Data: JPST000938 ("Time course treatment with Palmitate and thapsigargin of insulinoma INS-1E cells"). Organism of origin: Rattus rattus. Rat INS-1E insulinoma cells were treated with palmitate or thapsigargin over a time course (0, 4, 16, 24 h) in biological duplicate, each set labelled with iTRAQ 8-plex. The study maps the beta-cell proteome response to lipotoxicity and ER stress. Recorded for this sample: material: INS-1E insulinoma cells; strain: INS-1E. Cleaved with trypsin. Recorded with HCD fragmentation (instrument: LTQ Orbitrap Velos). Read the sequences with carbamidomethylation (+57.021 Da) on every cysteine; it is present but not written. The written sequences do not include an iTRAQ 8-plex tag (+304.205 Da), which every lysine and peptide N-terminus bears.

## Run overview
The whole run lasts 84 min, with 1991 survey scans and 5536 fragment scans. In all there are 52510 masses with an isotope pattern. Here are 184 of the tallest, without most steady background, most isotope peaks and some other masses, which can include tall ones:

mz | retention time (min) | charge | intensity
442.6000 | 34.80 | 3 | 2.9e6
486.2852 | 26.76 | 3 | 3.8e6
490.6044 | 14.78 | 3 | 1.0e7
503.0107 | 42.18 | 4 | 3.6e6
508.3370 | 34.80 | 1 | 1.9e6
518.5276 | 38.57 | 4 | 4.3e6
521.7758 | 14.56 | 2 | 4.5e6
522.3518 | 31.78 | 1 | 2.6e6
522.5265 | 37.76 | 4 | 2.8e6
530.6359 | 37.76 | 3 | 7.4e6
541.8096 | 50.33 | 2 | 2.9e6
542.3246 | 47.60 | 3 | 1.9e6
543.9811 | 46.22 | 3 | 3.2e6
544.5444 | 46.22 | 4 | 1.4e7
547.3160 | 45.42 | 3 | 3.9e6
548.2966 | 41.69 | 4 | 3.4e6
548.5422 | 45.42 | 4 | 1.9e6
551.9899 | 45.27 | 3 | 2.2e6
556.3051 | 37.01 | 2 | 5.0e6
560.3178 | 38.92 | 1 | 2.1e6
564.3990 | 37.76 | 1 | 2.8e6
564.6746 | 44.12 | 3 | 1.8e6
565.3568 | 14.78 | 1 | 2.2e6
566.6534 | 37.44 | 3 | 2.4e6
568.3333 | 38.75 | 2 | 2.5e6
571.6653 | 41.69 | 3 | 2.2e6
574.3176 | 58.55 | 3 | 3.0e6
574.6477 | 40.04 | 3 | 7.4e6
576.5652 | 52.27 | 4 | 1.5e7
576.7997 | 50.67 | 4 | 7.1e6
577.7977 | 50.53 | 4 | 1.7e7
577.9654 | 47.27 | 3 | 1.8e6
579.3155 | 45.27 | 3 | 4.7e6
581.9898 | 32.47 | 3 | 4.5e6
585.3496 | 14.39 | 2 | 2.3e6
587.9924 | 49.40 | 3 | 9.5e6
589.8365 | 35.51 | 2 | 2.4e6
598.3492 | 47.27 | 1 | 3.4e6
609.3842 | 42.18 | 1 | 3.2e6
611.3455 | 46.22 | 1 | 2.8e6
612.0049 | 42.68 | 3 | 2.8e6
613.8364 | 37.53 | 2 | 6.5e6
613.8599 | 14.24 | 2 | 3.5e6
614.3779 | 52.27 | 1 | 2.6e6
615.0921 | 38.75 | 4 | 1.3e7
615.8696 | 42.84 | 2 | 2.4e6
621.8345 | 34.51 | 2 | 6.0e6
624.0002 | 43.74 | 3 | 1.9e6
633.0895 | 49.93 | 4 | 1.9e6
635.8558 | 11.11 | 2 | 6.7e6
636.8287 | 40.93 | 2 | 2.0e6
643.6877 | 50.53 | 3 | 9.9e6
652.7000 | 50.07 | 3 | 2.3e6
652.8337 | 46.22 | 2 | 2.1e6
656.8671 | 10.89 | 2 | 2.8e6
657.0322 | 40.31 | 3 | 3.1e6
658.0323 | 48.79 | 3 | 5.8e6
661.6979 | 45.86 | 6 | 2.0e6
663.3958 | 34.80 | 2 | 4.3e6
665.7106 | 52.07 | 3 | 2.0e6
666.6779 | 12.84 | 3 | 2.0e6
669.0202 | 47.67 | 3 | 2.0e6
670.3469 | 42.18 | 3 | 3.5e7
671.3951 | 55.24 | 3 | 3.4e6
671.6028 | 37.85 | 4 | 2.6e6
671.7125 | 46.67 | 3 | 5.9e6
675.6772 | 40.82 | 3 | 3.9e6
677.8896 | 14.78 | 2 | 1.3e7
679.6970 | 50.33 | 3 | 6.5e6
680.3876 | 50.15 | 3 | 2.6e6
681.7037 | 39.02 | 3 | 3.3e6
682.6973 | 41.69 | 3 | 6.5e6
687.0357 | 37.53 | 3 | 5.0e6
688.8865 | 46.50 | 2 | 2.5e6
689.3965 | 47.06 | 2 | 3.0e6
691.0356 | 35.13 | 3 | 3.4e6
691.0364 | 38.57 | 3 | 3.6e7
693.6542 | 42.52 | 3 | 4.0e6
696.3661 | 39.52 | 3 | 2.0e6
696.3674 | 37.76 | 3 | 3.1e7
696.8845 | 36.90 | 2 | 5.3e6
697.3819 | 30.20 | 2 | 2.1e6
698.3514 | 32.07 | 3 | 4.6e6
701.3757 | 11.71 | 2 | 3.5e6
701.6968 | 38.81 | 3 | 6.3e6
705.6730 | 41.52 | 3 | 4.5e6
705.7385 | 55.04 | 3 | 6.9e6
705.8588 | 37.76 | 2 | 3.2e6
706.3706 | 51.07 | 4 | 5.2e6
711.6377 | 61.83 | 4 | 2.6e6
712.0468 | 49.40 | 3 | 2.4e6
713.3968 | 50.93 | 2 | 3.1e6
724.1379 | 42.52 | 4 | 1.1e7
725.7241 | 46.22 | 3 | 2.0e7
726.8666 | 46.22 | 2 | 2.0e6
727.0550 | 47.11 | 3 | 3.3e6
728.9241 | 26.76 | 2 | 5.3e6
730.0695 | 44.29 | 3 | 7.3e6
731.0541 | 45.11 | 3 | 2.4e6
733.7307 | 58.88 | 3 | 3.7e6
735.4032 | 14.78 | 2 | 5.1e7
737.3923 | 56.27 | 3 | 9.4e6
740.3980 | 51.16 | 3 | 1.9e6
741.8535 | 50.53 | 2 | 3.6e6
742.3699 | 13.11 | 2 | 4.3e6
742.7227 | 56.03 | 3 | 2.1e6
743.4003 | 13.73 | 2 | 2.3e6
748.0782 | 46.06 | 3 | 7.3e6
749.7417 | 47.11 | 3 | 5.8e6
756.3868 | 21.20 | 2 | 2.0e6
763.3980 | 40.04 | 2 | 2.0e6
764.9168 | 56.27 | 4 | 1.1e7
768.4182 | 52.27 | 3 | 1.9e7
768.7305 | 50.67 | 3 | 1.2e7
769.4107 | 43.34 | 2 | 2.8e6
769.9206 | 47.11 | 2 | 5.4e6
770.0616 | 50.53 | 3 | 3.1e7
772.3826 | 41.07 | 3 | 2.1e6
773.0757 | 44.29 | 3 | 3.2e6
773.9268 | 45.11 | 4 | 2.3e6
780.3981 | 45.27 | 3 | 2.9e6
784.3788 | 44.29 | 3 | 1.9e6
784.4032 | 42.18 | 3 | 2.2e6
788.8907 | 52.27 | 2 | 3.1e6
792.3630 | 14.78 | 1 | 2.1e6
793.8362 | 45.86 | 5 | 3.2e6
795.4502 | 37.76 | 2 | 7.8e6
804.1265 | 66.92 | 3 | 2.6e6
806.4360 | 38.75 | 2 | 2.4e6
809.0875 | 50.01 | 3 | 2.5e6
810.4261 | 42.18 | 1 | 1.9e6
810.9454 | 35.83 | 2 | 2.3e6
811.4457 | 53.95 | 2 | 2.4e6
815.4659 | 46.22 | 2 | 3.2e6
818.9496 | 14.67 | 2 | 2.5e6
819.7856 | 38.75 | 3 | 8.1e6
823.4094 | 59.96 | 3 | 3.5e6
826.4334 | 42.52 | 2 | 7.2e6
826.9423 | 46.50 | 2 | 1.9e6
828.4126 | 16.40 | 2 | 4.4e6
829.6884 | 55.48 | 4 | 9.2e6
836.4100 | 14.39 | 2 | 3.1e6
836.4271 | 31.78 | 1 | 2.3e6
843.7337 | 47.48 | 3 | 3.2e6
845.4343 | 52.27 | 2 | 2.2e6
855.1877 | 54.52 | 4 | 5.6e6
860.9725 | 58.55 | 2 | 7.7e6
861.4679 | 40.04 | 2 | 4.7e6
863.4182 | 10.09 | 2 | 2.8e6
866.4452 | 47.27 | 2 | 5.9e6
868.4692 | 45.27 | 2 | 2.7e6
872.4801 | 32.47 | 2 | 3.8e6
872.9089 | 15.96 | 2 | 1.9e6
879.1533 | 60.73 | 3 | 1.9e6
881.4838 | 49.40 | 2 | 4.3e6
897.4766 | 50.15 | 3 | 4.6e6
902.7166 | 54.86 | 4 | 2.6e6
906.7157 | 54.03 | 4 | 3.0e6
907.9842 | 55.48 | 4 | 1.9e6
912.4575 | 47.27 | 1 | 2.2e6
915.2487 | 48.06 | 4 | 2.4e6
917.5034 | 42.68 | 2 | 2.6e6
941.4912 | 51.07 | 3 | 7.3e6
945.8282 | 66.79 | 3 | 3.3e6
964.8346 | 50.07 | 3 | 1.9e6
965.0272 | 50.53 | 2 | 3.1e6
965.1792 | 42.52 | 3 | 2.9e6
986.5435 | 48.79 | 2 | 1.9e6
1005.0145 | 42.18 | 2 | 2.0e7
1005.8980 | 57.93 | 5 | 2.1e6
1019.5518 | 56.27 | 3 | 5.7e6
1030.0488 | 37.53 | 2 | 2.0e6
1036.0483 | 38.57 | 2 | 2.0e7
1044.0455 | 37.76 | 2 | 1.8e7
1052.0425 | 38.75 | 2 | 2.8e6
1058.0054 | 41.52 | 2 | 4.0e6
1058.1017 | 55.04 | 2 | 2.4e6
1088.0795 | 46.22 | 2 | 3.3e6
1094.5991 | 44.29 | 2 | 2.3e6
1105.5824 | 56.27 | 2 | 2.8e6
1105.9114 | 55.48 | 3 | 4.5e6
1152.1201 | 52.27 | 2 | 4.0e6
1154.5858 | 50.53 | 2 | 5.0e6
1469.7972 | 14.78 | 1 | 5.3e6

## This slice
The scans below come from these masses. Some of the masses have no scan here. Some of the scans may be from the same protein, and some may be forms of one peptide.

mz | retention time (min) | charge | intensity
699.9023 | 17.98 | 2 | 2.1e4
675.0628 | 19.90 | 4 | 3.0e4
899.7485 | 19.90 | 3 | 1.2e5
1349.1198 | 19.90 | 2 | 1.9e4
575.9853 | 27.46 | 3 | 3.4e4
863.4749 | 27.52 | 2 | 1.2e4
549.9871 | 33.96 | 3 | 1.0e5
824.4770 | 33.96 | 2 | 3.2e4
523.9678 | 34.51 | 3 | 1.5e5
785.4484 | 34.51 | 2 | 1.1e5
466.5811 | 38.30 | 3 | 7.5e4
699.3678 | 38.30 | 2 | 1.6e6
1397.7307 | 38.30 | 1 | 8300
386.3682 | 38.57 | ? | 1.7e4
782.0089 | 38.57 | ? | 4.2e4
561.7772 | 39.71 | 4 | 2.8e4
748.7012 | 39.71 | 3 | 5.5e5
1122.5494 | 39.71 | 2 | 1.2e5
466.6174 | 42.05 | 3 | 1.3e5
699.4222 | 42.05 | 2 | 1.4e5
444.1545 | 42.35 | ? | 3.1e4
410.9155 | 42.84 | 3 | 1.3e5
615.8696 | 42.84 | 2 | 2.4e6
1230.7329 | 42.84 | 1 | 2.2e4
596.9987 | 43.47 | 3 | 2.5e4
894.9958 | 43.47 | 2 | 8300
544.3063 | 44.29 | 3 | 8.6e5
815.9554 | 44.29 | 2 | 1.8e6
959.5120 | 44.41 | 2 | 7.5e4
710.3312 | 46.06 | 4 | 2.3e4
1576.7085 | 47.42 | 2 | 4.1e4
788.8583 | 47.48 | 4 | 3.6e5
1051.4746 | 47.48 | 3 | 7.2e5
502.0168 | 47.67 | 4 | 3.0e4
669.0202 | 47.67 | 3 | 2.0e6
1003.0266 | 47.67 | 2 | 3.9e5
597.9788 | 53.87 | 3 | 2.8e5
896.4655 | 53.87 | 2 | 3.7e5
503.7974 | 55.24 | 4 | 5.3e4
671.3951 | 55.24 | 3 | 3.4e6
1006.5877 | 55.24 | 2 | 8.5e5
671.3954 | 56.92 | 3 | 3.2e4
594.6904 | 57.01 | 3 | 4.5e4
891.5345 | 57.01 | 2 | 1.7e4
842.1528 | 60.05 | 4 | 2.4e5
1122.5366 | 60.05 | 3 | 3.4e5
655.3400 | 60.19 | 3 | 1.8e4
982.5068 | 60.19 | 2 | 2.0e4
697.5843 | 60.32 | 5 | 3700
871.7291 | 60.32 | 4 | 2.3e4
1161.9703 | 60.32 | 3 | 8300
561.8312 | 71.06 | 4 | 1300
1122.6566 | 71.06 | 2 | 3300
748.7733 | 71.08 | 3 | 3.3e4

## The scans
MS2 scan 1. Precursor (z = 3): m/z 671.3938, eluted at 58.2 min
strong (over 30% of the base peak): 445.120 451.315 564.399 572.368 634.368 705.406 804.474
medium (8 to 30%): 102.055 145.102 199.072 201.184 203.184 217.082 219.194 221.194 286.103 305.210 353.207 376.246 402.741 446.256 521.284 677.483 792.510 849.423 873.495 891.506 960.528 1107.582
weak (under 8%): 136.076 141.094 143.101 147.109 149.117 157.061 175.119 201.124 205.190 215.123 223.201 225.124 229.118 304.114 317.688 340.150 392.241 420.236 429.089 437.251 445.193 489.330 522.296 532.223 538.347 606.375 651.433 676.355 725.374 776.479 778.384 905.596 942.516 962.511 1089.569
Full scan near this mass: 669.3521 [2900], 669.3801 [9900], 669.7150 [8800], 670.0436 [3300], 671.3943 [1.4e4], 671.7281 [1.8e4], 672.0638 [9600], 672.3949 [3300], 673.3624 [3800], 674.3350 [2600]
Peaks accounted for:
y1 451.315
y2 564.399
y3 677.483
y4 792.510
y5 905.596
b1 392.241
b2 521.284
b3 634.368
b4 705.406
b5 804.474
b6 891.506
b8 1107.582
b6-H2O 873.495
b7-H2O 960.528
b8-H2O 1089.569
a3 606.375
a5 776.479
int SE-H2O 199.072
int LD-CO 201.124
int SE 217.082
int LD 229.118
int SSE-H2O 286.103
int SSE 304.114
int SELD 445.193
immonium E 102.055
cleaved tag 305.210
b2 isotope 522.296
Candidate: SELAVSSELDLLK (confidence 0.99)
Source protein: Galectin-3-binding protein (Lgals3bp, O70513, Rattus norvegicus)

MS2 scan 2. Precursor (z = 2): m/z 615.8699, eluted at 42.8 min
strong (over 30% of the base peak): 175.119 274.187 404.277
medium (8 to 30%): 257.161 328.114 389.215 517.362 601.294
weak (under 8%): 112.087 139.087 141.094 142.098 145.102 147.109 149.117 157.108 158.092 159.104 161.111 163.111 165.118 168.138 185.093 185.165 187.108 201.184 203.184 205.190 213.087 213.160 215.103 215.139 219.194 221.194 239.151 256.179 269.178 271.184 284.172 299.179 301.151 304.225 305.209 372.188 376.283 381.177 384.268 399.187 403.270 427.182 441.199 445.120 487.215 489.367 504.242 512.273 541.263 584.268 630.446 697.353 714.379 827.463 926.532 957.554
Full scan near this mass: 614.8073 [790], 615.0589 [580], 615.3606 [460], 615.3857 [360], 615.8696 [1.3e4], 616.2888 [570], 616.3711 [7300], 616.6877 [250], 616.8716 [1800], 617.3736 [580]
Peaks accounted for:
y1 175.119
y2 274.187
y3 389.215
y4 504.242
y5 601.294
y5 2+ 301.151
y6 714.379
y7 827.463
b1 404.277
b2 517.362
b3 630.446
b6 957.554
y1-H2O 157.108
y1-NH3 158.092
y2-H2O 256.179
y2-NH3 257.161
y3-NH3 372.188
y4-NH3 487.215
y5-NH3 584.268
y6-NH3 697.353
a1 376.283
a2 489.367
int PD-CO 185.093
int DV-CO 187.108
int PD 213.087
int DV 215.103
int PDD 328.114
int PDDV 427.182
int LPDD 441.199
immonium R-NH3 112.087
cleaved tag 305.209
Candidate: VILPDDVR (confidence 0.99)
Source protein: Rab-like protein 6 (Rabl6, A6JT87, Rattus norvegicus)

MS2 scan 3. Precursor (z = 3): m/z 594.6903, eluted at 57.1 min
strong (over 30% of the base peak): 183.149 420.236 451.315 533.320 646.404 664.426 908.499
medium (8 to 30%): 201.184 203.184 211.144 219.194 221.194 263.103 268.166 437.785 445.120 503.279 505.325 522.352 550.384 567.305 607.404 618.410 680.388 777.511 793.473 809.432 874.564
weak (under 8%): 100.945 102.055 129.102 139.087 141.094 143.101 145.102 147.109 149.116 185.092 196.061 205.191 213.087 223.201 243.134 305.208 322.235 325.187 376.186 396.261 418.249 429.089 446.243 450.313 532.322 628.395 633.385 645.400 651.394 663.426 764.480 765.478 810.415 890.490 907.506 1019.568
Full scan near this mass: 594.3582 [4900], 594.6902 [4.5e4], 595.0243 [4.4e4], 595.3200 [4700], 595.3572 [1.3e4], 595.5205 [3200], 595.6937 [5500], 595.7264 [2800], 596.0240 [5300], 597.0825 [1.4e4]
Peaks accounted for:
y1 451.315
y2 550.384
y3 607.404
y4 664.426
y5 777.511
y6 874.564
y6 2+ 437.785
b1 420.236
b2 533.320
b3 646.404
b4 793.473
b5 908.499
b3-H2O 628.395
b5-H2O 890.490
a2 505.325
a3 618.410
a4 765.478
int PL-CO 183.149
int DP-CO 185.092
int PL 211.144
int DP 213.087
int FD 263.103
int PLG 268.166
int PLGG 325.187
int LFD 376.186
cleaved tag 305.208
Candidate: DLLFDPLGGVK (confidence 0.99)
Source protein: Zinc finger CCCH-type containing 7B (Zc3h7b, A0ABK0L6W0, Rattus norvegicus)

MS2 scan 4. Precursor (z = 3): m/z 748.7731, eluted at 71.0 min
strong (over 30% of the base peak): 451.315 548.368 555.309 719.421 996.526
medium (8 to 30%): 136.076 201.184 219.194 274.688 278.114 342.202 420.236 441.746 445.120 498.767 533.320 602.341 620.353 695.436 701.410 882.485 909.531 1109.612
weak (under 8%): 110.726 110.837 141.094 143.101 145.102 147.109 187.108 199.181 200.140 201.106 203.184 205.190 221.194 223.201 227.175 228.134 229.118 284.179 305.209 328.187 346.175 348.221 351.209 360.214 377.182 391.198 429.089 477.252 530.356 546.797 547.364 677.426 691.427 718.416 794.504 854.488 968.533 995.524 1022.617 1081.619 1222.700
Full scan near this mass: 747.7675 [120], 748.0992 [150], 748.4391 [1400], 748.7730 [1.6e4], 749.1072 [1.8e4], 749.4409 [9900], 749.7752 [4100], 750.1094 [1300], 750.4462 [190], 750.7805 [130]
Peaks accounted for:
y1 451.315
y2 548.368
y2 2+ 274.688
y3 695.436
y3 2+ 348.221
y4 794.504
y5 909.531
y6 1022.617
b1 420.236
b2 533.320
b3 620.353
b4 719.421
b5 882.485
b6 996.526
b7 1109.612
b8 1222.700
y2-H2O 530.356
y3-H2O 677.426
b3-H2O 602.341
b4-H2O 701.410
a4 691.427
a5 854.488
a6 968.533
a7 1081.619
int SV 187.108
int LL-CO 199.181
int NL-CO 200.140
int LL 227.175
int NL 228.134
int LD 229.118
int YN 278.114
int LDV 328.187
int LLD 342.202
int VYN 377.182
int YNL 391.198
immonium Y 136.076
cleaved tag 305.209
Candidate: DLSVYNLLLDVFPK (confidence 0.99)
Source protein: Evolutionarily conserved signaling intermediate in Toll pathway, mitochondrial (Ecsit, Q5XIC2, Rattus norvegicus)

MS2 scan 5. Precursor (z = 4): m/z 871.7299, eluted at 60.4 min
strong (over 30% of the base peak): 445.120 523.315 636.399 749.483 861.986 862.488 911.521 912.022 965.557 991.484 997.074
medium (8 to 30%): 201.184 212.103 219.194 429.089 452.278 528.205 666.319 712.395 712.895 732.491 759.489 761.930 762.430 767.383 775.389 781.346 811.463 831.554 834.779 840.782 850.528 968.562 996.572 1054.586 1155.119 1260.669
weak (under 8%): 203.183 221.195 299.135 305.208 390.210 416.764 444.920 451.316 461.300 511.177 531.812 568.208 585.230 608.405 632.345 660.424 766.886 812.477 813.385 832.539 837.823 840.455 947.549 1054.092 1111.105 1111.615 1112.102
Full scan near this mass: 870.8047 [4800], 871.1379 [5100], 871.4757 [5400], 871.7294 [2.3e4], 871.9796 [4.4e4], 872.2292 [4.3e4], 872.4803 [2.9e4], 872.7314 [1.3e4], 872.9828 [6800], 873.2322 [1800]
Peaks accounted for:
y3 390.210
y5 666.319
y6 781.346
y8 991.484
y9 2+ 712.395
y10 2+ 761.930
y11 2+ 811.463
y12 2+ 861.986
y13 2+ 911.521
y15 2+ 996.572
y16 2+ 1054.092
y17 2+ 1111.105
y20 3+ 840.455
b1 452.278
b2 523.315
b3 636.399
b4 749.483
b5 850.528
b6 965.557
b6-H2O 947.549
a3 608.405
int PN 212.103
int PNS 299.135
int PNSND 528.205
int PNSNDG 585.230
int TVVK 732.491
cleaved tag 305.208
y9 2+ isotope 712.895
y10 2+ isotope 762.430
y20 3+ isotope 840.782
y12 2+ isotope 862.488
y13 2+ isotope 912.022
y15 2+ isotope 997.074
y16 2+ isotope 1054.586
y17 2+ isotope 1111.615
y17 2+ 2nd isotope 1112.102
Candidate: FAILTDPNSNDGLVTVVKPIDFETNR (confidence 0.99)
Source protein: Cadherin-2 (Cdh2, Q9Z1Y3, Rattus norvegicus)

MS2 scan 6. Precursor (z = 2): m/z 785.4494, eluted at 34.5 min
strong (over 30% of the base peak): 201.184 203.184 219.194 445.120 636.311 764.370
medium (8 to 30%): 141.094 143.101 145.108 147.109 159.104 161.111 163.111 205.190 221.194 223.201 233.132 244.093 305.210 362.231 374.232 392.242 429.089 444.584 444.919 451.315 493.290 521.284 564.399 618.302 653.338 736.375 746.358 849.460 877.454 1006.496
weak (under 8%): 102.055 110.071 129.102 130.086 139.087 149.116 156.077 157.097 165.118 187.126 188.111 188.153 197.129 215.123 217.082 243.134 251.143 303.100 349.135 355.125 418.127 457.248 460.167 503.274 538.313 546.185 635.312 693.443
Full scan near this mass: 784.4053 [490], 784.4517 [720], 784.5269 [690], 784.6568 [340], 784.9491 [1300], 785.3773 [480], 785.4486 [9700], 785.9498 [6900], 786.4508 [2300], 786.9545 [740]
Peaks accounted for:
y1 451.315
y2 564.399
y3 693.443
b1 392.242
b2 521.284
b3 636.311
b4 764.370
b5 877.454
b6 1006.496
b2-H2O 503.274
b3-H2O 618.302
b4-H2O 746.358
a2 493.290
a4 736.375
a5 849.460
immonium E 102.055
cleaved tag 305.210
Candidate: SEDQIELK (confidence 0.99)
Source protein: Regulation of nuclear pre-mRNA domain containing 2 (Rprd2, A0A0G2JTD1, Rattus norvegicus)

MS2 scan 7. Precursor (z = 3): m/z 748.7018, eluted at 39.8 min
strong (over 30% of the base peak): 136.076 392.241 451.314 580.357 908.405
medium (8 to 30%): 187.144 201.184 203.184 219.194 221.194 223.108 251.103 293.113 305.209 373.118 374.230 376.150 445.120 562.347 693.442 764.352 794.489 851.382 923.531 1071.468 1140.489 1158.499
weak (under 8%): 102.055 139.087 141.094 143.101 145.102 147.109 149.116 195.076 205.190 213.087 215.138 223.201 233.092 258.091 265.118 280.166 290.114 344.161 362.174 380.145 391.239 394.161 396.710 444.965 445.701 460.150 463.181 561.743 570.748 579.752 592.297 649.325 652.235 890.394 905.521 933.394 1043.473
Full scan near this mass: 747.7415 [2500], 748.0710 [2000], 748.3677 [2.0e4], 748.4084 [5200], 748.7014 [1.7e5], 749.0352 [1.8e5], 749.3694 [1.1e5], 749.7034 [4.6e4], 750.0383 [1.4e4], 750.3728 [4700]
Peaks accounted for:
y1 451.314
y2 580.357
y3 693.442
y4 794.489
y5 923.531
b1 392.241
b3 649.325
b4 764.352
b5 851.382
b6 908.405
b7 1071.468
b8 1158.499
y2-H2O 562.347
y5-H2O 905.521
b6-H2O 890.394
b8-H2O 1140.489
a7 1043.473
int TI-CO 187.144
int TI 215.138
int YS-CO 223.108
int YS-H2O 233.092
int YS 251.103
int PC 258.091
int YE-CO 265.118
int YE 293.113
int PCD 373.118
int YET-H2O 376.150
int SYE 380.145
int YET 394.161
int PCDS 460.150
immonium E 102.055
immonium Y 136.076
cleaved tag 305.209
Candidate: SPCDSGYSYETIEK (confidence 0.99)
Source protein: Microtubule-associated protein 1B (Map1b, P15205, Rattus norvegicus)

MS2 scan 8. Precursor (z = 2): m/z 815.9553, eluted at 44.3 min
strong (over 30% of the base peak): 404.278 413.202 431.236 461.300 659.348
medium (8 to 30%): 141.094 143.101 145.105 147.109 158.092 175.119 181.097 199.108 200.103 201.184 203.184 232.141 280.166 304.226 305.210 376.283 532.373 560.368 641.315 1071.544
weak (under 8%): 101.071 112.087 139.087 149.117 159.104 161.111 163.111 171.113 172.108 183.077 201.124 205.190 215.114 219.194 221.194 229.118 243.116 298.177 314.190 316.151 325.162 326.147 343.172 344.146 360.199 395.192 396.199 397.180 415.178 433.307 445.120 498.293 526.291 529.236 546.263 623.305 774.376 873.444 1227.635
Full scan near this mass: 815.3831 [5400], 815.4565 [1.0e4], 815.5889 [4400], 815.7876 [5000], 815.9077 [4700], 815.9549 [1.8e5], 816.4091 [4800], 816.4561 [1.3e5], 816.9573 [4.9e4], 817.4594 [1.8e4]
Peaks accounted for:
y1 175.119
y2 232.141
y3 360.199
y4 431.236
y5 546.263
y6 659.348
y7 774.376
y8 873.444
y10 1071.544
y12 1227.635
b1 404.278
b2 461.300
b3 560.368
y1-NH3 158.092
y2-NH3 215.114
y3-NH3 343.172
y5-NH3 529.236
a1 376.283
a2 433.307
a3 532.373
int PT-CO 171.113
int AQ-CO 172.108
int PT-H2O 181.097
int PT 199.108
int AQ 200.103
int TV 201.124
int DL 229.118
int VPT-H2O 280.166
int VPT 298.177
int TVD 316.151
int DLD 344.146
int PTVD 413.202
int DLDA 415.178
int PTVDL 526.291
int PTVDLD 641.315
immonium Q 101.071
immonium R-NH3 112.087
cleaved tag 305.210
Candidate: VGVPTVDLDAQGR (confidence 0.99)
Source protein: RNA helicase aquarius (Aqr, A6HP79, Rattus norvegicus)

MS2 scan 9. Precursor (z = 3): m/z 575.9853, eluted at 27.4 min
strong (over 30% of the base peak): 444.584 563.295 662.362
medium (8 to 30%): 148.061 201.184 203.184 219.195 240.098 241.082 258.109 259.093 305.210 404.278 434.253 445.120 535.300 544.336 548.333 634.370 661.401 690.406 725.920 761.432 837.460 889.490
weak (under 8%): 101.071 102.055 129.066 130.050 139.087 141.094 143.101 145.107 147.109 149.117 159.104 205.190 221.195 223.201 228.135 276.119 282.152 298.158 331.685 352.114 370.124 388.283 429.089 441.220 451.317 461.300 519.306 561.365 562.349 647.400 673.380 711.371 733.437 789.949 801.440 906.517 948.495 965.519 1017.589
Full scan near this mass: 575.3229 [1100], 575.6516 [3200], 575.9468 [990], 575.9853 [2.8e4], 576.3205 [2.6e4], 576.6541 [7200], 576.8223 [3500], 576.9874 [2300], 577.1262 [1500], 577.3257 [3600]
Peaks accounted for:
y1 148.061
y2 276.119
y4 837.460
y5 965.519
b1 434.253
b2 563.295
b3 662.362
b4 761.432
b5 889.490
b6 2+ 661.401
b7 2+ 725.920
b8 2+ 789.949
y1-H2O 130.050
y2-H2O 258.109
y2-NH3 259.093
y5-NH3 948.495
a2 535.300
a3 634.370
a4 733.437
int VQ 228.135
int KE-H2O 544.336
int QK 561.365
int KE 562.349
int QKE 690.406
immonium Q 101.071
immonium E 102.055
cleaved tag 305.210
Candidate: EEVVQKEQE (confidence 0.99)
Source protein: Eukaryotic translation initiation factor 4H (Eif4h, Q5XI72, Rattus norvegicus)

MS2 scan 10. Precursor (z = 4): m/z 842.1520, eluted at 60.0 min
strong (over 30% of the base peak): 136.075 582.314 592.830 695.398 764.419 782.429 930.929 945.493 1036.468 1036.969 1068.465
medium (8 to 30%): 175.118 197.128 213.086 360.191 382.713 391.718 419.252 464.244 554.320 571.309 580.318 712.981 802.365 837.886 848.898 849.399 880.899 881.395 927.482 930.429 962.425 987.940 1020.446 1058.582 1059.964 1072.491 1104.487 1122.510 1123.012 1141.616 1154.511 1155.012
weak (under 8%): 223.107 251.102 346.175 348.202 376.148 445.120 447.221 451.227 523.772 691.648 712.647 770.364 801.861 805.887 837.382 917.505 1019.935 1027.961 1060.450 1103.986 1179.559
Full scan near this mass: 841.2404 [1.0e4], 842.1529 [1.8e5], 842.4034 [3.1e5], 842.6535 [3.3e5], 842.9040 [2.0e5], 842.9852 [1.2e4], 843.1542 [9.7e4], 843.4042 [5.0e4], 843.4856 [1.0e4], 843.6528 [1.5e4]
Peaks accounted for:
y1 175.118
y3 451.227
y12 2+ 801.861
y13 2+ 837.382
y14 2+ 880.899
y15 2+ 962.425
y16 2+ 1019.935
y17 2+ 1068.465
y17 3+ 712.647
y18 2+ 1103.986
y19 2+ 1154.511
b1 419.252
b2 582.314
b3 695.398
b4 782.429
b5 945.493
b6 1058.582
y14-CH4SO 2+ 848.898
y15-CH4SO 2+ 930.429
y16-CH4SO 2+ 987.940
y17-CH4SO 2+ 1036.468
y17-NH3 2+ 1059.964
y19-CH4SO 2+ 1122.510
b4-H2O 764.419
b5-H2O 927.482
b7-H2O 1141.616
a2 554.320
a5 917.505
precursor-NH3 4+ 837.886
int PD 213.086
int SY-CO 223.107
int SY 251.102
int PDY 376.148
immonium Y 136.075
y12 2+ isotope 802.365
y14-CH4SO 2+ isotope 849.399
y14 2+ isotope 881.395
y15-CH4SO 2+ isotope 930.929
y16 2+ isotope 1020.446
y17-CH4SO 2+ isotope 1036.969
y17-NH3 2+ isotope 1060.450
y18 2+ isotope 1104.487
y19-CH4SO 2+ isotope 1123.012
y19 2+ isotope 1155.012
Candidate: NYLSYLTAPDYSAFETDIM(+15.99)RNEFER (confidence 0.99)
Source protein: Pre-mRNA-splicing factor SPF27 (Bcas2, F7F5E6, Rattus norvegicus)

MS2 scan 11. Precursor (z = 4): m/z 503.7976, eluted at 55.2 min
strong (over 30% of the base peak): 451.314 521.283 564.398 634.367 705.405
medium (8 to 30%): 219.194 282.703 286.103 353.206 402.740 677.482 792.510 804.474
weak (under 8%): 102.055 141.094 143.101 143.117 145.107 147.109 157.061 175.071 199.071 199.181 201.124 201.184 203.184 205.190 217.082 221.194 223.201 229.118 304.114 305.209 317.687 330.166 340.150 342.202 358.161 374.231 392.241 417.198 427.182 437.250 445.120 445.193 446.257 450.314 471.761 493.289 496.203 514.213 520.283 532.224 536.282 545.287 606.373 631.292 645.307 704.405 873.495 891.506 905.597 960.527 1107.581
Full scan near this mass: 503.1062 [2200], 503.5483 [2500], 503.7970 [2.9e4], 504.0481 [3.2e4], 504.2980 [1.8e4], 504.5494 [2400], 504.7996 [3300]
Same neutral mass as scan 1, at another charge, but 3 min earlier. Recurring here: that scan's b5, b6, b8, y1, y2, y3, y4 and y5.
Peaks accounted for:
y1 451.314
y2 564.398
y2 2+ 282.703
y3 677.482
y4 792.510
y5 905.597
b1 392.241
b2 521.283
b3 634.367
b4 705.405
b5 804.474
b6 891.506
b8 1107.581
b6-H2O 873.495
b7-H2O 960.527
a2 493.289
a3 606.373
int SS-H2O 157.061
int SS 175.071
int SE-H2O 199.071
int LD-CO 201.124
int SE 217.082
int LD 229.118
int SSE-H2O 286.103
int SSE 304.114
int SEL 330.166
int ELD-H2O 340.150
int LDL 342.202
int ELD 358.161
int SSEL 417.198
int SELD 445.193
immonium E 102.055
cleaved tag 305.209
Candidate: SELAVSSELDLLK (confidence 0.99)
Source protein: Galectin-3-binding protein (Lgals3bp, O70513, Rattus norvegicus)

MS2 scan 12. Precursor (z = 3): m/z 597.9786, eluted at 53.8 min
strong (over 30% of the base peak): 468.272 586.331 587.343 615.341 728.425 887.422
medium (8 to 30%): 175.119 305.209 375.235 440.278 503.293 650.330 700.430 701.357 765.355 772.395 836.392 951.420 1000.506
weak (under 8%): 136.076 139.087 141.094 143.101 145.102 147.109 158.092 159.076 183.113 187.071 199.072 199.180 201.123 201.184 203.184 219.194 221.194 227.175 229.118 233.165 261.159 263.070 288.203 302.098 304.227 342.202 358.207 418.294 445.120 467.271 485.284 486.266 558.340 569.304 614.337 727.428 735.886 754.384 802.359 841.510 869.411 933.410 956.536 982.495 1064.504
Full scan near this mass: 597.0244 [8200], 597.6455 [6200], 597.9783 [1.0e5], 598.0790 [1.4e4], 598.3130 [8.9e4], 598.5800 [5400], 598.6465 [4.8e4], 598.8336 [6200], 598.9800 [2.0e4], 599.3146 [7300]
Peaks accounted for:
y1 175.119
y2 288.203
y3 375.235
y4 503.293
y5 650.330
y6 765.355
y7 836.392
y8 951.420
y9 1064.504
b1 468.272
b2 615.341
b3 728.425
b4 841.510
b5 956.536
y1-NH3 158.092
y3-NH3 358.207
y4-H2O 485.284
y4-NH3 486.266
y5-CH4SO 586.331
y6-CH4SO 701.357
y7-CH4SO 772.395
y8-CH4SO 887.422
y8-H2O 933.410
y9-CH4SO 1000.506
a1 440.278
a2 587.343
a3 700.430
int DA-CO 159.076
int SL-H2O 183.113
int DA 187.071
int LL-CO 199.180
int SL 201.123
int LL 227.175
int LD 229.118
int FL-CO 233.165
int FL 261.159
int DM(+15.99) 263.070
int DAD 302.098
int LLD 342.202
immonium Y 136.076
cleaved tag 305.209
Candidate: YFLLDADM(+15.99)QSLR (confidence 0.99)
Source protein: Phosphoinositide phospholipase C (Plcl2, F1M324, Rattus norvegicus)

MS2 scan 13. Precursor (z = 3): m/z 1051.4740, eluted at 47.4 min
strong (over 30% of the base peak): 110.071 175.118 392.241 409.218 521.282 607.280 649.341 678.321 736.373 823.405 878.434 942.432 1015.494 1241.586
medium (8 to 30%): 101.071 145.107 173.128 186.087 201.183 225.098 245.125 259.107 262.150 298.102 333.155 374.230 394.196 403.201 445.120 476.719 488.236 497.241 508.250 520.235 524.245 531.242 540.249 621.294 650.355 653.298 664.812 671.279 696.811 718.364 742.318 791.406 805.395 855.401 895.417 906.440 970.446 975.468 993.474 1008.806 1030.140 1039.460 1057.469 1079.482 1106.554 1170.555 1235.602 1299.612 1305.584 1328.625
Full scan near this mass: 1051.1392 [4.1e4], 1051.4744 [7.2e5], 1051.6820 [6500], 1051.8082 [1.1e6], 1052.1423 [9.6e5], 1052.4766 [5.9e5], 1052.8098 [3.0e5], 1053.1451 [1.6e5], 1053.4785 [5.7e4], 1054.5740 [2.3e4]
Peaks accounted for:
y1 175.118
y2 262.150
y3 409.218
y4 524.245
y5 671.279
y6 742.318
y7 855.401
y8 942.432
y9 1079.482
y9 2+ 540.249
y11 1305.584
y11 2+ 653.298
y12 2+ 696.811
b1 392.241
b2 521.282
b3 649.341
b4 736.373
b5 823.405
b6 970.446
b7 1057.469
b8 1170.555
b9 1299.612
y2-NH3 245.125
y5-CH4SO 607.280
y6-CH4SO 678.321
y7-CH4SO 791.406
y8-CH4SO 878.434
y9-CH4SO 1015.494
y9-CH4SO 2+ 508.250
y9-H2O 2+ 531.242
y11-CH4SO 1241.586
y11-CH4SO 2+ 621.294
y12-CH4SO 1328.625
y12-CH4SO 2+ 664.812
b4-H2O 718.364
b5-H2O 805.395
b6-CH4SO 906.440
b7-CH4SO 993.474
b7-H2O 1039.460
b8-CH4SO 1106.554
b9-CH4SO 1235.602
precursor-CH4SO 3+ 1030.140
int GQ 186.087
int HS 225.098
int FGQ 333.155
immonium Q 101.071
immonium H 110.071
b3 isotope 650.355
Candidate: SEQSSM(+15.99)SIEFGQESPEHSLAM(+15.99)DFSR (confidence 0.99)
Source protein: Microtubule-associated protein 1B (Map1b, P15205, Rattus norvegicus)

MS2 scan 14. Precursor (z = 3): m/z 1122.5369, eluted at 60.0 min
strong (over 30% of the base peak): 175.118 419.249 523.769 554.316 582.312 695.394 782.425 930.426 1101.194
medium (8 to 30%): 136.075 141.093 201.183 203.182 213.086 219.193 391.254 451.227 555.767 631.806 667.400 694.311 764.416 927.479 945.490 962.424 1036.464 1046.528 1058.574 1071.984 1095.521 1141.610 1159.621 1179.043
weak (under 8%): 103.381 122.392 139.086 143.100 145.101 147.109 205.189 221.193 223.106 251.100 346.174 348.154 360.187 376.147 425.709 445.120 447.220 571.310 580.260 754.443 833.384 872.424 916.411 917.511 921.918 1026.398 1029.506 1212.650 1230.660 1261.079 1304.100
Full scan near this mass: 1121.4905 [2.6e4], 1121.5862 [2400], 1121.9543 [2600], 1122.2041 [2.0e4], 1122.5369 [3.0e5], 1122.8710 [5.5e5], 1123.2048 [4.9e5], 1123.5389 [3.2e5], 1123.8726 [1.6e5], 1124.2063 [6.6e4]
Same neutral mass as scan 10, in a different charge state and at about the same time. The peaks in common include scan 10's b2, b3, b4, b5, b6, y1, y3 and y15 2+.
Peaks accounted for:
y1 175.118
y3 451.227
y5 694.311
y6 2+ 425.709
y8 2+ 555.767
y15 2+ 962.424
b1 419.249
b2 582.312
b3 695.394
b4 782.425
b5 945.490
b6 1058.574
b7 1159.621
b8 1230.660
y6-NH3 833.384
y8-CH4SO 1046.528
y8-CH4SO 2+ 523.769
y15-CH4SO 2+ 930.426
b4-H2O 764.416
b5-H2O 927.479
b7-H2O 1141.610
b8-H2O 1212.650
a1 391.254
a2 554.316
a3 667.400
a4 754.443
precursor-CH4SO 3+ 1101.194
int PD 213.086
int SY-CO 223.106
int SY 251.100
int AFE 348.154
int PDY 376.147
immonium Y 136.075
Candidate: NYLSYLTAPDYSAFETDIM(+15.99)RNEFER (confidence 0.99)
Source protein: Pre-mRNA-splicing factor SPF27 (Bcas2, F7F5E6, Rattus norvegicus)

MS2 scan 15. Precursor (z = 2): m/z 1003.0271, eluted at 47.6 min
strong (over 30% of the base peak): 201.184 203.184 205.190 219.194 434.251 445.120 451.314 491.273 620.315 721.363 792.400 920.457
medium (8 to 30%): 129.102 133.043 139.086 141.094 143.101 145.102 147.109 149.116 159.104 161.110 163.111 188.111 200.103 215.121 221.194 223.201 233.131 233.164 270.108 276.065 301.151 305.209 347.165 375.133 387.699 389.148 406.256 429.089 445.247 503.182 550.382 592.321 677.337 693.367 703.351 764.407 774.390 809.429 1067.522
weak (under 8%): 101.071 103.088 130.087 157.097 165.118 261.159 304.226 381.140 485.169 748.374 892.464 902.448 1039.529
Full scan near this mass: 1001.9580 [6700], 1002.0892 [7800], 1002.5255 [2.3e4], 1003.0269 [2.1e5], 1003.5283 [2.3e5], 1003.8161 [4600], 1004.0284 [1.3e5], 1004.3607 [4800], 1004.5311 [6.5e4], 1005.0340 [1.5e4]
Peaks accounted for:
y1 451.314
y2 550.382
y9 2+ 693.367
b1 434.251
b2 491.273
b3 620.315
b4 721.363
b5 792.400
b6 920.457
b7 1067.522
b4-H2O 703.351
b5-H2O 774.390
b6-H2O 902.448
a1 406.256
a3 592.321
a5 764.407
a6 892.464
a7 1039.529
int TAQ 301.151
int AQF 347.165
int CDV 375.133
int LCD 389.148
immonium Q 101.071
immonium C(cam) 133.043
cleaved tag 305.209
Candidate: EGETAQFLCDVK (confidence 0.99)
Source protein: AH receptor-interacting protein (Aip, Q5FWY5, Rattus norvegicus)

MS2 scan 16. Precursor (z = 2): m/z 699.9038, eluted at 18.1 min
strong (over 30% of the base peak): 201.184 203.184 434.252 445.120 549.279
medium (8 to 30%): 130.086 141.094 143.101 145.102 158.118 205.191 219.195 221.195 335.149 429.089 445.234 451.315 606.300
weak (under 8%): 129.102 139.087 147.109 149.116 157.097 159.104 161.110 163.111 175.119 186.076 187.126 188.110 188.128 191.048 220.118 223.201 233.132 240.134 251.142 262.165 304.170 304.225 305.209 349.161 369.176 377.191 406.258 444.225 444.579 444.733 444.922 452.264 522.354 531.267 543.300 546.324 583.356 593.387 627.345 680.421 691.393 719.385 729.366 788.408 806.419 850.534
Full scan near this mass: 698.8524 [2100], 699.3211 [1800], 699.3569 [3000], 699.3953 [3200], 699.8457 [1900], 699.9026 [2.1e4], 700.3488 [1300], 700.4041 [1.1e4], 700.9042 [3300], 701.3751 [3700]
Peaks accounted for:
y1 451.315
y2 522.354
y3 593.387
y4 680.421
y6 850.534
b1 434.252
b2 549.279
b3 606.300
b4 719.385
b5 806.419
b2-H2O 531.267
b5-H2O 788.408
a1 406.258
precursor-NH3 2+ 691.393
cleaved tag 305.209
Candidate: EDGISAAK (confidence 0.99)
Source protein: Guanine nucleotide-binding protein G(o) subunit alpha (Gnao1, P59215, Rattus norvegicus)

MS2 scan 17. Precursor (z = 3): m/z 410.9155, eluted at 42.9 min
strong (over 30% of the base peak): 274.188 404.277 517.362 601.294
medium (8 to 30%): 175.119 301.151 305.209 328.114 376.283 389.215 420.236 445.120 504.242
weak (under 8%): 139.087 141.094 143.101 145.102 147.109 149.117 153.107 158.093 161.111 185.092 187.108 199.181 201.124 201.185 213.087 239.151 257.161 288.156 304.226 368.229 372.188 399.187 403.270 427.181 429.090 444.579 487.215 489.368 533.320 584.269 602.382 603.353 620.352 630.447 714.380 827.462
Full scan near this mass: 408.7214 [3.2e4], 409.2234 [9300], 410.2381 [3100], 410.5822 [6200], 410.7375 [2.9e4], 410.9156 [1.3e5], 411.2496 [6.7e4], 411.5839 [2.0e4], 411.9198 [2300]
Same neutral mass as scan 2, at another charge and at about the same time. The peaks in common include that scan's y1, y2, y3, y4, y5, y5 2+, y6 and y7.
Peaks accounted for:
y1 175.119
y2 274.188
y3 389.215
y4 504.242
y5 601.294
y5 2+ 301.151
y6 714.380
y7 827.462
b1 404.277
b2 517.362
b3 630.447
y1-NH3 158.093
y2-NH3 257.161
y3-NH3 372.188
y4-NH3 487.215
y5-NH3 584.269
a1 376.283
a2 489.368
int PD-CO 185.092
int PD 213.087
int PDD 328.114
int PDDV 427.181
cleaved tag 305.209
Candidate: VILPDDVR (confidence 0.99)
Source protein: Rab-like protein 6 (Rabl6, A6JT87, Rattus norvegicus)

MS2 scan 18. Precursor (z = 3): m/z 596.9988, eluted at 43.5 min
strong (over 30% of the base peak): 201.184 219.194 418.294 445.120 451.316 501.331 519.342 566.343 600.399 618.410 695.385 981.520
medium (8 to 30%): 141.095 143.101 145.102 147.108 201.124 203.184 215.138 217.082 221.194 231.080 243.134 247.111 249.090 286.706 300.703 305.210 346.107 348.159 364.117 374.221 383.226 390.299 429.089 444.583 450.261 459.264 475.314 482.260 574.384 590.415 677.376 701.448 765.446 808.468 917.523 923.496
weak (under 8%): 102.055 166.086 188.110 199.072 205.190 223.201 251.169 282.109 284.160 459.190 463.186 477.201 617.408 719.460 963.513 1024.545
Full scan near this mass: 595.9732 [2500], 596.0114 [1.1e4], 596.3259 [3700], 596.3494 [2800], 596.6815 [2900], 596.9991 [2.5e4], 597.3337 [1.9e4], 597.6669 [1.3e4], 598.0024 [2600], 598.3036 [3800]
Peaks accounted for:
y1 451.316
y2 566.343
y3 695.385
y4 808.468
y5 923.496
y6 1024.545
b1 418.294
b2 519.342
b3 618.410
b4 765.446
b6 981.520
y3-H2O 677.376
b2-H2O 501.331
b3-H2O 600.399
b4-CH4SO 701.448
b6-CH4SO 917.523
b6-H2O 963.513
a1 390.299
a3 590.415
int TD-H2O 199.072
int TV 201.124
int LE-CO 215.138
int TD 217.082
int M(+15.99)T-H2O 231.080
int LE 243.134
int VM(+15.99) 247.111
int M(+15.99)T 249.090
int M(+15.99)TD-H2O 346.107
int TVM(+15.99) 348.159
int M(+15.99)TD 364.117
int VM(+15.99)TD 463.186
int M(+15.99)TDL 477.201
immonium E 102.055
cleaved tag 305.210
Candidate: LTVM(+15.99)TDLEDK (confidence 0.99)
Source protein: Lman2 protein (Lman2, B0BNG3, Rattus norvegicus)

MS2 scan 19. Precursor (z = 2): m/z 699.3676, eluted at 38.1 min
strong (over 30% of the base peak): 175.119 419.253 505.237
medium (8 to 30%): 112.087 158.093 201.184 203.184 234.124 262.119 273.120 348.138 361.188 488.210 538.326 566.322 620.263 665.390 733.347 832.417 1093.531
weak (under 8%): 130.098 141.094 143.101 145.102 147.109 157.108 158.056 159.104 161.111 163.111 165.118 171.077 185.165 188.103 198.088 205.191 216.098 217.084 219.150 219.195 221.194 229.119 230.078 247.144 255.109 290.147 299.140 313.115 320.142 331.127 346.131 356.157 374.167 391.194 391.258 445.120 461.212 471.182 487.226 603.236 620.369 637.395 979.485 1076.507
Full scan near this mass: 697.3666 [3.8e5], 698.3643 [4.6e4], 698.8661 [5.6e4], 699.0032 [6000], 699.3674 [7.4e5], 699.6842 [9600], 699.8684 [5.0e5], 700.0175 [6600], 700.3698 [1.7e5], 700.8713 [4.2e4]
Peaks accounted for:
y1 175.119
y2 290.147
y3 391.194
y4 505.237
y5 620.263
y6 733.347
y7 832.417
y8 979.485
b1 419.253
b2 566.322
b3 665.390
y1-H2O 157.108
y1-NH3 158.093
y2-NH3 273.120
y3-NH3 374.167
y4-H2O 487.226
y4-NH3 488.210
y5-NH3 603.236
a1 391.258
a2 538.326
a3 637.395
int NT-CO 188.103
int NT-H2O 198.088
int NT 216.098
int TD 217.084
int FV-CO 219.150
int LD 229.119
int DN 230.078
int FV 247.144
int DNT-H2O 313.115
int DNT 331.127
immonium R-NH3 112.087
Candidate: NFVLDNTDR (confidence 0.99)
Source protein: Cap-specific mRNA (nucleoside-2'-O-)-methyltransferase 1 (Cmtr1, Q5U2Z5, Rattus norvegicus)

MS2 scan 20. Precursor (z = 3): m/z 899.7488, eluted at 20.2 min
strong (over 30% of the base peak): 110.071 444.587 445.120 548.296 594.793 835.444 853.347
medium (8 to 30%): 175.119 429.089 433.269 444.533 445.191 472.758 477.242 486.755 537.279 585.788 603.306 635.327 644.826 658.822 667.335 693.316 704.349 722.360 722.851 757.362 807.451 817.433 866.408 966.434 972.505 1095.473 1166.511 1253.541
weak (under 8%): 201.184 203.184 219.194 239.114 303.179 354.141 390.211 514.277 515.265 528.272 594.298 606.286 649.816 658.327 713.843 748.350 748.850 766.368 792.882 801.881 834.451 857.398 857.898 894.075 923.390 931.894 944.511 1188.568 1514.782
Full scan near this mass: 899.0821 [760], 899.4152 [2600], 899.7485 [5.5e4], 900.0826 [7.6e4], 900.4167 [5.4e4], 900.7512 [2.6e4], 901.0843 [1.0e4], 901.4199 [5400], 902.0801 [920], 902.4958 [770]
Peaks accounted for:
y1 175.119
y2 303.179
y3 390.211
y4 477.242
y5 606.286
y6 693.316
y7 853.347
y8 966.434
y9 1095.473
y10 1166.511
y11 1253.541
y16 2+ 931.894
b1 433.269
b2 548.296
b3 635.327
b4 722.360
b5 835.444
b6 972.505
b6 2+ 486.755
b7 2+ 537.279
b8 1188.568
b8 2+ 594.793
b9 2+ 658.822
b10 2+ 722.851
b11 2+ 766.368
b12 2+ 801.881
b13 2+ 866.408
y16-NH3 2+ 923.390
b4-H2O 704.349
b5-H2O 817.433
b7-H2O 2+ 528.272
b8-H2O 2+ 585.788
b9-H2O 2+ 649.816
b10-H2O 2+ 713.843
b11-H2O 2+ 757.362
b12-H2O 2+ 792.882
b13-H2O 2+ 857.398
b13-NH3 2+ 857.898
a5 807.451
a6 944.511
precursor-NH3 3+ 894.075
int HT 239.114
int HTD 354.141
immonium H 110.071
Candidate: QDSSLHTDQQSAEICSESSQR (confidence 0.99)
Source protein: A-kinase anchoring protein 9 (Akap9, A0A0G2K548, Rattus norvegicus)

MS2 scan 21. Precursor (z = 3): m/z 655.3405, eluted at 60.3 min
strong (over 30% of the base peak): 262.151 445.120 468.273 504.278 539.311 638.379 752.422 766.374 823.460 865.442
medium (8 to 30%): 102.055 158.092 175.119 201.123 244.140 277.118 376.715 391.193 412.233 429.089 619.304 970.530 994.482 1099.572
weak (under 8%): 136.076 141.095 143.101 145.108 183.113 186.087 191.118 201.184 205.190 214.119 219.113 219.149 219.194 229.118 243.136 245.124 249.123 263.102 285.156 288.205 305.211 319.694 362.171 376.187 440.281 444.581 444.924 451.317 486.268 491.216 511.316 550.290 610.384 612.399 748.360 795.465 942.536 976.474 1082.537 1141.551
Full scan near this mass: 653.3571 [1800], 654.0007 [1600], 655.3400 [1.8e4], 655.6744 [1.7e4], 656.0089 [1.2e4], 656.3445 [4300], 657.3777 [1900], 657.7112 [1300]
Peaks accounted for:
y1 175.119
y2 262.151
y3 391.193
y4 504.278
y5 619.304
y6 766.374
y7 865.442
y8 994.482
y9 1141.551
b1 468.273
b2 539.311
b3 638.379
b4 752.422
b5 823.460
b6 970.530
b7 1099.572
y1-NH3 158.092
y2-H2O 244.140
y2-NH3 245.124
y4-H2O 486.268
y6-H2O 748.360
y8-H2O 976.474
b7-NH3 1082.537
a1 440.281
a2 511.316
a3 610.384
a5 795.465
a6 942.536
int NA 186.087
int AF-CO 191.118
int EV-CO 201.123
int VN 214.119
int AF 219.113
int EV 229.118
int IE 243.136
int FE-CO 249.123
int FD 263.102
int FE 277.118
int AVN 285.156
int VFD 362.171
int FEV 376.187
int EVFD 491.216
immonium E 102.055
immonium Y 136.076
cleaved tag 305.211
Candidate: YAVNAFEVFDIESR (confidence 0.99)
Source protein: Kelch domain containing 8A (Klhdc8a, F2Z3R0, Rattus norvegicus)

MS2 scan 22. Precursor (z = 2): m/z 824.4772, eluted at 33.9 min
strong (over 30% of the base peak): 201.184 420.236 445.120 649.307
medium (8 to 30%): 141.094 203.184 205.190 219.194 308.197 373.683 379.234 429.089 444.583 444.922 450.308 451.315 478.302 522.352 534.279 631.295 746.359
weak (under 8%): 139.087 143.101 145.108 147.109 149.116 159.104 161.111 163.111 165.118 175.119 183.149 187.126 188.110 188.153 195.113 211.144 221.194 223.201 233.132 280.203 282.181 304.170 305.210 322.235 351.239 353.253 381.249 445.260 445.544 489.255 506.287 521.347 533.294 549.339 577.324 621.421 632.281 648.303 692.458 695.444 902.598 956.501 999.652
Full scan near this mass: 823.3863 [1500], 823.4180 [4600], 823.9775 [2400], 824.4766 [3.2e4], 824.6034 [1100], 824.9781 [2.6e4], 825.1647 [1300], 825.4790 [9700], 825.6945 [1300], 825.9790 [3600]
Peaks accounted for:
y1 451.315
y2 522.352
y3 621.421
y4 692.458
y6 902.598
y7 999.652
b1 420.236
b2 534.279
b3 649.307
b4 746.359
b6 956.501
b3-H2O 631.295
b3-NH3 632.281
a2 506.287
int PIA 282.181
int PPI 308.197
int PPIA 379.234
int PIAV 381.249
int PPIAV 478.302
int PPIAVA 549.339
cleaved tag 305.210
Candidate: DNDPPIAVAK (confidence 0.99)
Source protein: Protein disulfide-isomerase A4 (Pdia4, P38659, Rattus norvegicus)

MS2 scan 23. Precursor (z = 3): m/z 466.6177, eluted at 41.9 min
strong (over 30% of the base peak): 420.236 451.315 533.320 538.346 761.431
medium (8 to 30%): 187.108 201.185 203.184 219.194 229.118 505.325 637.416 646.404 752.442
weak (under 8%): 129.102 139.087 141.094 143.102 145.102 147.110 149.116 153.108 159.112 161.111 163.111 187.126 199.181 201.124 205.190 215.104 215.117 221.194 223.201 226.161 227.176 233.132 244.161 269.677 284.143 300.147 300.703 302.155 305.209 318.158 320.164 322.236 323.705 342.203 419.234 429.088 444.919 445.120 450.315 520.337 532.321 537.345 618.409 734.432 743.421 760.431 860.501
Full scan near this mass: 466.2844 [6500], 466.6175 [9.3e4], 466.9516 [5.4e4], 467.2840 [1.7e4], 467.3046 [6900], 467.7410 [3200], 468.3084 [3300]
Peaks accounted for:
y1 451.315
y1 2+ 226.161
y2 538.346
y2 2+ 269.677
y3 637.416
y4 752.442
b1 420.236
b2 533.320
b3 646.404
b4 761.431
b5 860.501
y2-H2O 520.337
y4-H2O 734.432
b4-H2O 743.421
a2 505.325
a3 618.409
int VS-CO 159.112
int VS 187.108
int LL-CO 199.181
int LD-CO 201.124
int DV 215.104
int LL 227.176
int LD 229.118
int LLD 342.203
cleaved tag 305.209
Candidate: DLLDVSK (confidence 0.99)
Source protein: Kinesin heavy chain isoform 5C (Kif5c, P56536, Rattus norvegicus) (or a close relative)

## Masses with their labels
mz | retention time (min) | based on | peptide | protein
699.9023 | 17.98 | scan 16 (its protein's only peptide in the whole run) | EDGISAAK | Gnao1 (rests on one peptide)
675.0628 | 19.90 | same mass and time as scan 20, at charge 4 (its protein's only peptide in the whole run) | QDSSLHTDQQSAEICSESSQR | Akap9 (rests on one peptide)
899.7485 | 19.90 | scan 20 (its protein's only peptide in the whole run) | QDSSLHTDQQSAEICSESSQR | Akap9 (rests on one peptide)
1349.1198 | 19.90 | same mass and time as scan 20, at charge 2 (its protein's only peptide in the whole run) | QDSSLHTDQQSAEICSESSQR | Akap9 (rests on one peptide)
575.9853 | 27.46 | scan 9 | EEVVQKEQE | Eif4h
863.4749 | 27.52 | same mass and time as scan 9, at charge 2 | EEVVQKEQE | Eif4h
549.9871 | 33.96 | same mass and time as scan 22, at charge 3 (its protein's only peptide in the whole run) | DNDPPIAVAK | Pdia4 (rests on one peptide)
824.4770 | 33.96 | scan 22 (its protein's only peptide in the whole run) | DNDPPIAVAK | Pdia4 (rests on one peptide)
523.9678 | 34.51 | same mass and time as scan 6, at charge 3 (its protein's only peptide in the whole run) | SEDQIELK | Rprd2 (rests on one peptide)
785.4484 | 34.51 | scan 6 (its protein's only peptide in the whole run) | SEDQIELK | Rprd2 (rests on one peptide)
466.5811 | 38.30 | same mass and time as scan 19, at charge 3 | NFVLDNTDR | Cmtr1
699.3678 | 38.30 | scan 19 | NFVLDNTDR | Cmtr1
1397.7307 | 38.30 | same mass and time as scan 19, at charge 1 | NFVLDNTDR | Cmtr1
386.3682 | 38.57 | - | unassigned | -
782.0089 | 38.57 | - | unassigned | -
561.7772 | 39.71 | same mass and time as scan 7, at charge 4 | SPCDSGYSYETIEK | Map1b
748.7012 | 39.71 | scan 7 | SPCDSGYSYETIEK | Map1b
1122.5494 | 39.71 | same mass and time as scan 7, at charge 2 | SPCDSGYSYETIEK | Map1b
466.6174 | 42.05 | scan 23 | DLLDVSK | Kif5c (or a close relative)
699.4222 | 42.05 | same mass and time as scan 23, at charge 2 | DLLDVSK | Kif5c (or a close relative)
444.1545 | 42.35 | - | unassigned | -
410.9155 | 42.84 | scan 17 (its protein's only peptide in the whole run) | VILPDDVR | Rabl6 (rests on one peptide)
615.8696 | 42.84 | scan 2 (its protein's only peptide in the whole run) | VILPDDVR | Rabl6 (rests on one peptide)
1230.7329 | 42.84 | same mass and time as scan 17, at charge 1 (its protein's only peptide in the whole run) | VILPDDVR | Rabl6 (rests on one peptide)
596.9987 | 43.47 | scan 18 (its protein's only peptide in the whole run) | LTVM(+15.99)TDLEDK | Lman2 (rests on one peptide)
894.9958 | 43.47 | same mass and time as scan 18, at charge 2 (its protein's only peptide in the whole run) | LTVM(+15.99)TDLEDK | Lman2 (rests on one peptide)
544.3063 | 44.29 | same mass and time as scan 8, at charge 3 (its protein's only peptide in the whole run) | VGVPTVDLDAQGR | Aqr (rests on one peptide)
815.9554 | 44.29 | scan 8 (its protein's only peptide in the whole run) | VGVPTVDLDAQGR | Aqr (rests on one peptide)
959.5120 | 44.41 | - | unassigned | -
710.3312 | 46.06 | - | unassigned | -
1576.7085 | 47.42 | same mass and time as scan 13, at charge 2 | SEQSSM(+15.99)SIEFGQESPEHSLAM(+15.99)DFSR | Map1b
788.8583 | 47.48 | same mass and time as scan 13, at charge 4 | SEQSSM(+15.99)SIEFGQESPEHSLAM(+15.99)DFSR | Map1b
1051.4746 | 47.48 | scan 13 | SEQSSM(+15.99)SIEFGQESPEHSLAM(+15.99)DFSR | Map1b
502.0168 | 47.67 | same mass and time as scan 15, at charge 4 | EGETAQFLCDVK | Aip
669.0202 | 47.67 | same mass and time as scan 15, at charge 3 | EGETAQFLCDVK | Aip
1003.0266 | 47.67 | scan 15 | EGETAQFLCDVK | Aip
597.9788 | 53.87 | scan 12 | YFLLDADM(+15.99)QSLR | Plcl2
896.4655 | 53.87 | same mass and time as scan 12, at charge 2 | YFLLDADM(+15.99)QSLR | Plcl2
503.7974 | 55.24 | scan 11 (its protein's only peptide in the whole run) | SELAVSSELDLLK | Lgals3bp (rests on one peptide)
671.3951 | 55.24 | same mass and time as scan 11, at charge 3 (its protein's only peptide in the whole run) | SELAVSSELDLLK | Lgals3bp (rests on one peptide)
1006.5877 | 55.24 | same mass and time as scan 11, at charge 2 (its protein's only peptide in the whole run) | SELAVSSELDLLK | Lgals3bp (rests on one peptide)
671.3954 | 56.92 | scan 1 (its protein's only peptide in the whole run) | SELAVSSELDLLK | Lgals3bp (rests on one peptide)
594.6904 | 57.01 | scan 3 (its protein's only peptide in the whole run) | DLLFDPLGGVK | Zc3h7b (rests on one peptide)
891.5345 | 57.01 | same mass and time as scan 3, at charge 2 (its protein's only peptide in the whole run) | DLLFDPLGGVK | Zc3h7b (rests on one peptide)
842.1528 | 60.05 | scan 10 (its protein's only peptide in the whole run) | NYLSYLTAPDYSAFETDIM(+15.99)RNEFER | Bcas2 (rests on one peptide)
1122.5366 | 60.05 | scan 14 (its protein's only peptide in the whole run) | NYLSYLTAPDYSAFETDIM(+15.99)RNEFER | Bcas2 (rests on one peptide)
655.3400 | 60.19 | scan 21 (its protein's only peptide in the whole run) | YAVNAFEVFDIESR | Klhdc8a (rests on one peptide)
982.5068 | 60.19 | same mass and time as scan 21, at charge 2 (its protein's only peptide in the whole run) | YAVNAFEVFDIESR | Klhdc8a (rests on one peptide)
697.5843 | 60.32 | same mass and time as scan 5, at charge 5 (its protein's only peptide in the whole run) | FAILTDPNSNDGLVTVVKPIDFETNR | Cdh2 (rests on one peptide)
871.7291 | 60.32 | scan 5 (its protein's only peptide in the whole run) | FAILTDPNSNDGLVTVVKPIDFETNR | Cdh2 (rests on one peptide)
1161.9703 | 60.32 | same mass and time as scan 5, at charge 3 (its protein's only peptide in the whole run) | FAILTDPNSNDGLVTVVKPIDFETNR | Cdh2 (rests on one peptide)
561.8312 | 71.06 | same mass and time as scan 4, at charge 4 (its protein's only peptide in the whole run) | DLSVYNLLLDVFPK | Ecsit (rests on one peptide)
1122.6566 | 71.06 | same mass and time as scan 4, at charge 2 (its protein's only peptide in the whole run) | DLSVYNLLLDVFPK | Ecsit (rests on one peptide)
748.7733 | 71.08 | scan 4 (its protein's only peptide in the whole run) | DLSVYNLLLDVFPK | Ecsit (rests on one peptide)

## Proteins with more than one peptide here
- Scans 7 and 13: 2 peptides of Microtubule-associated protein 1B (Map1b, P15205, Rattus norvegicus). These scans cover residues 1633-1657 and 1908-1921 of its 2461 residues.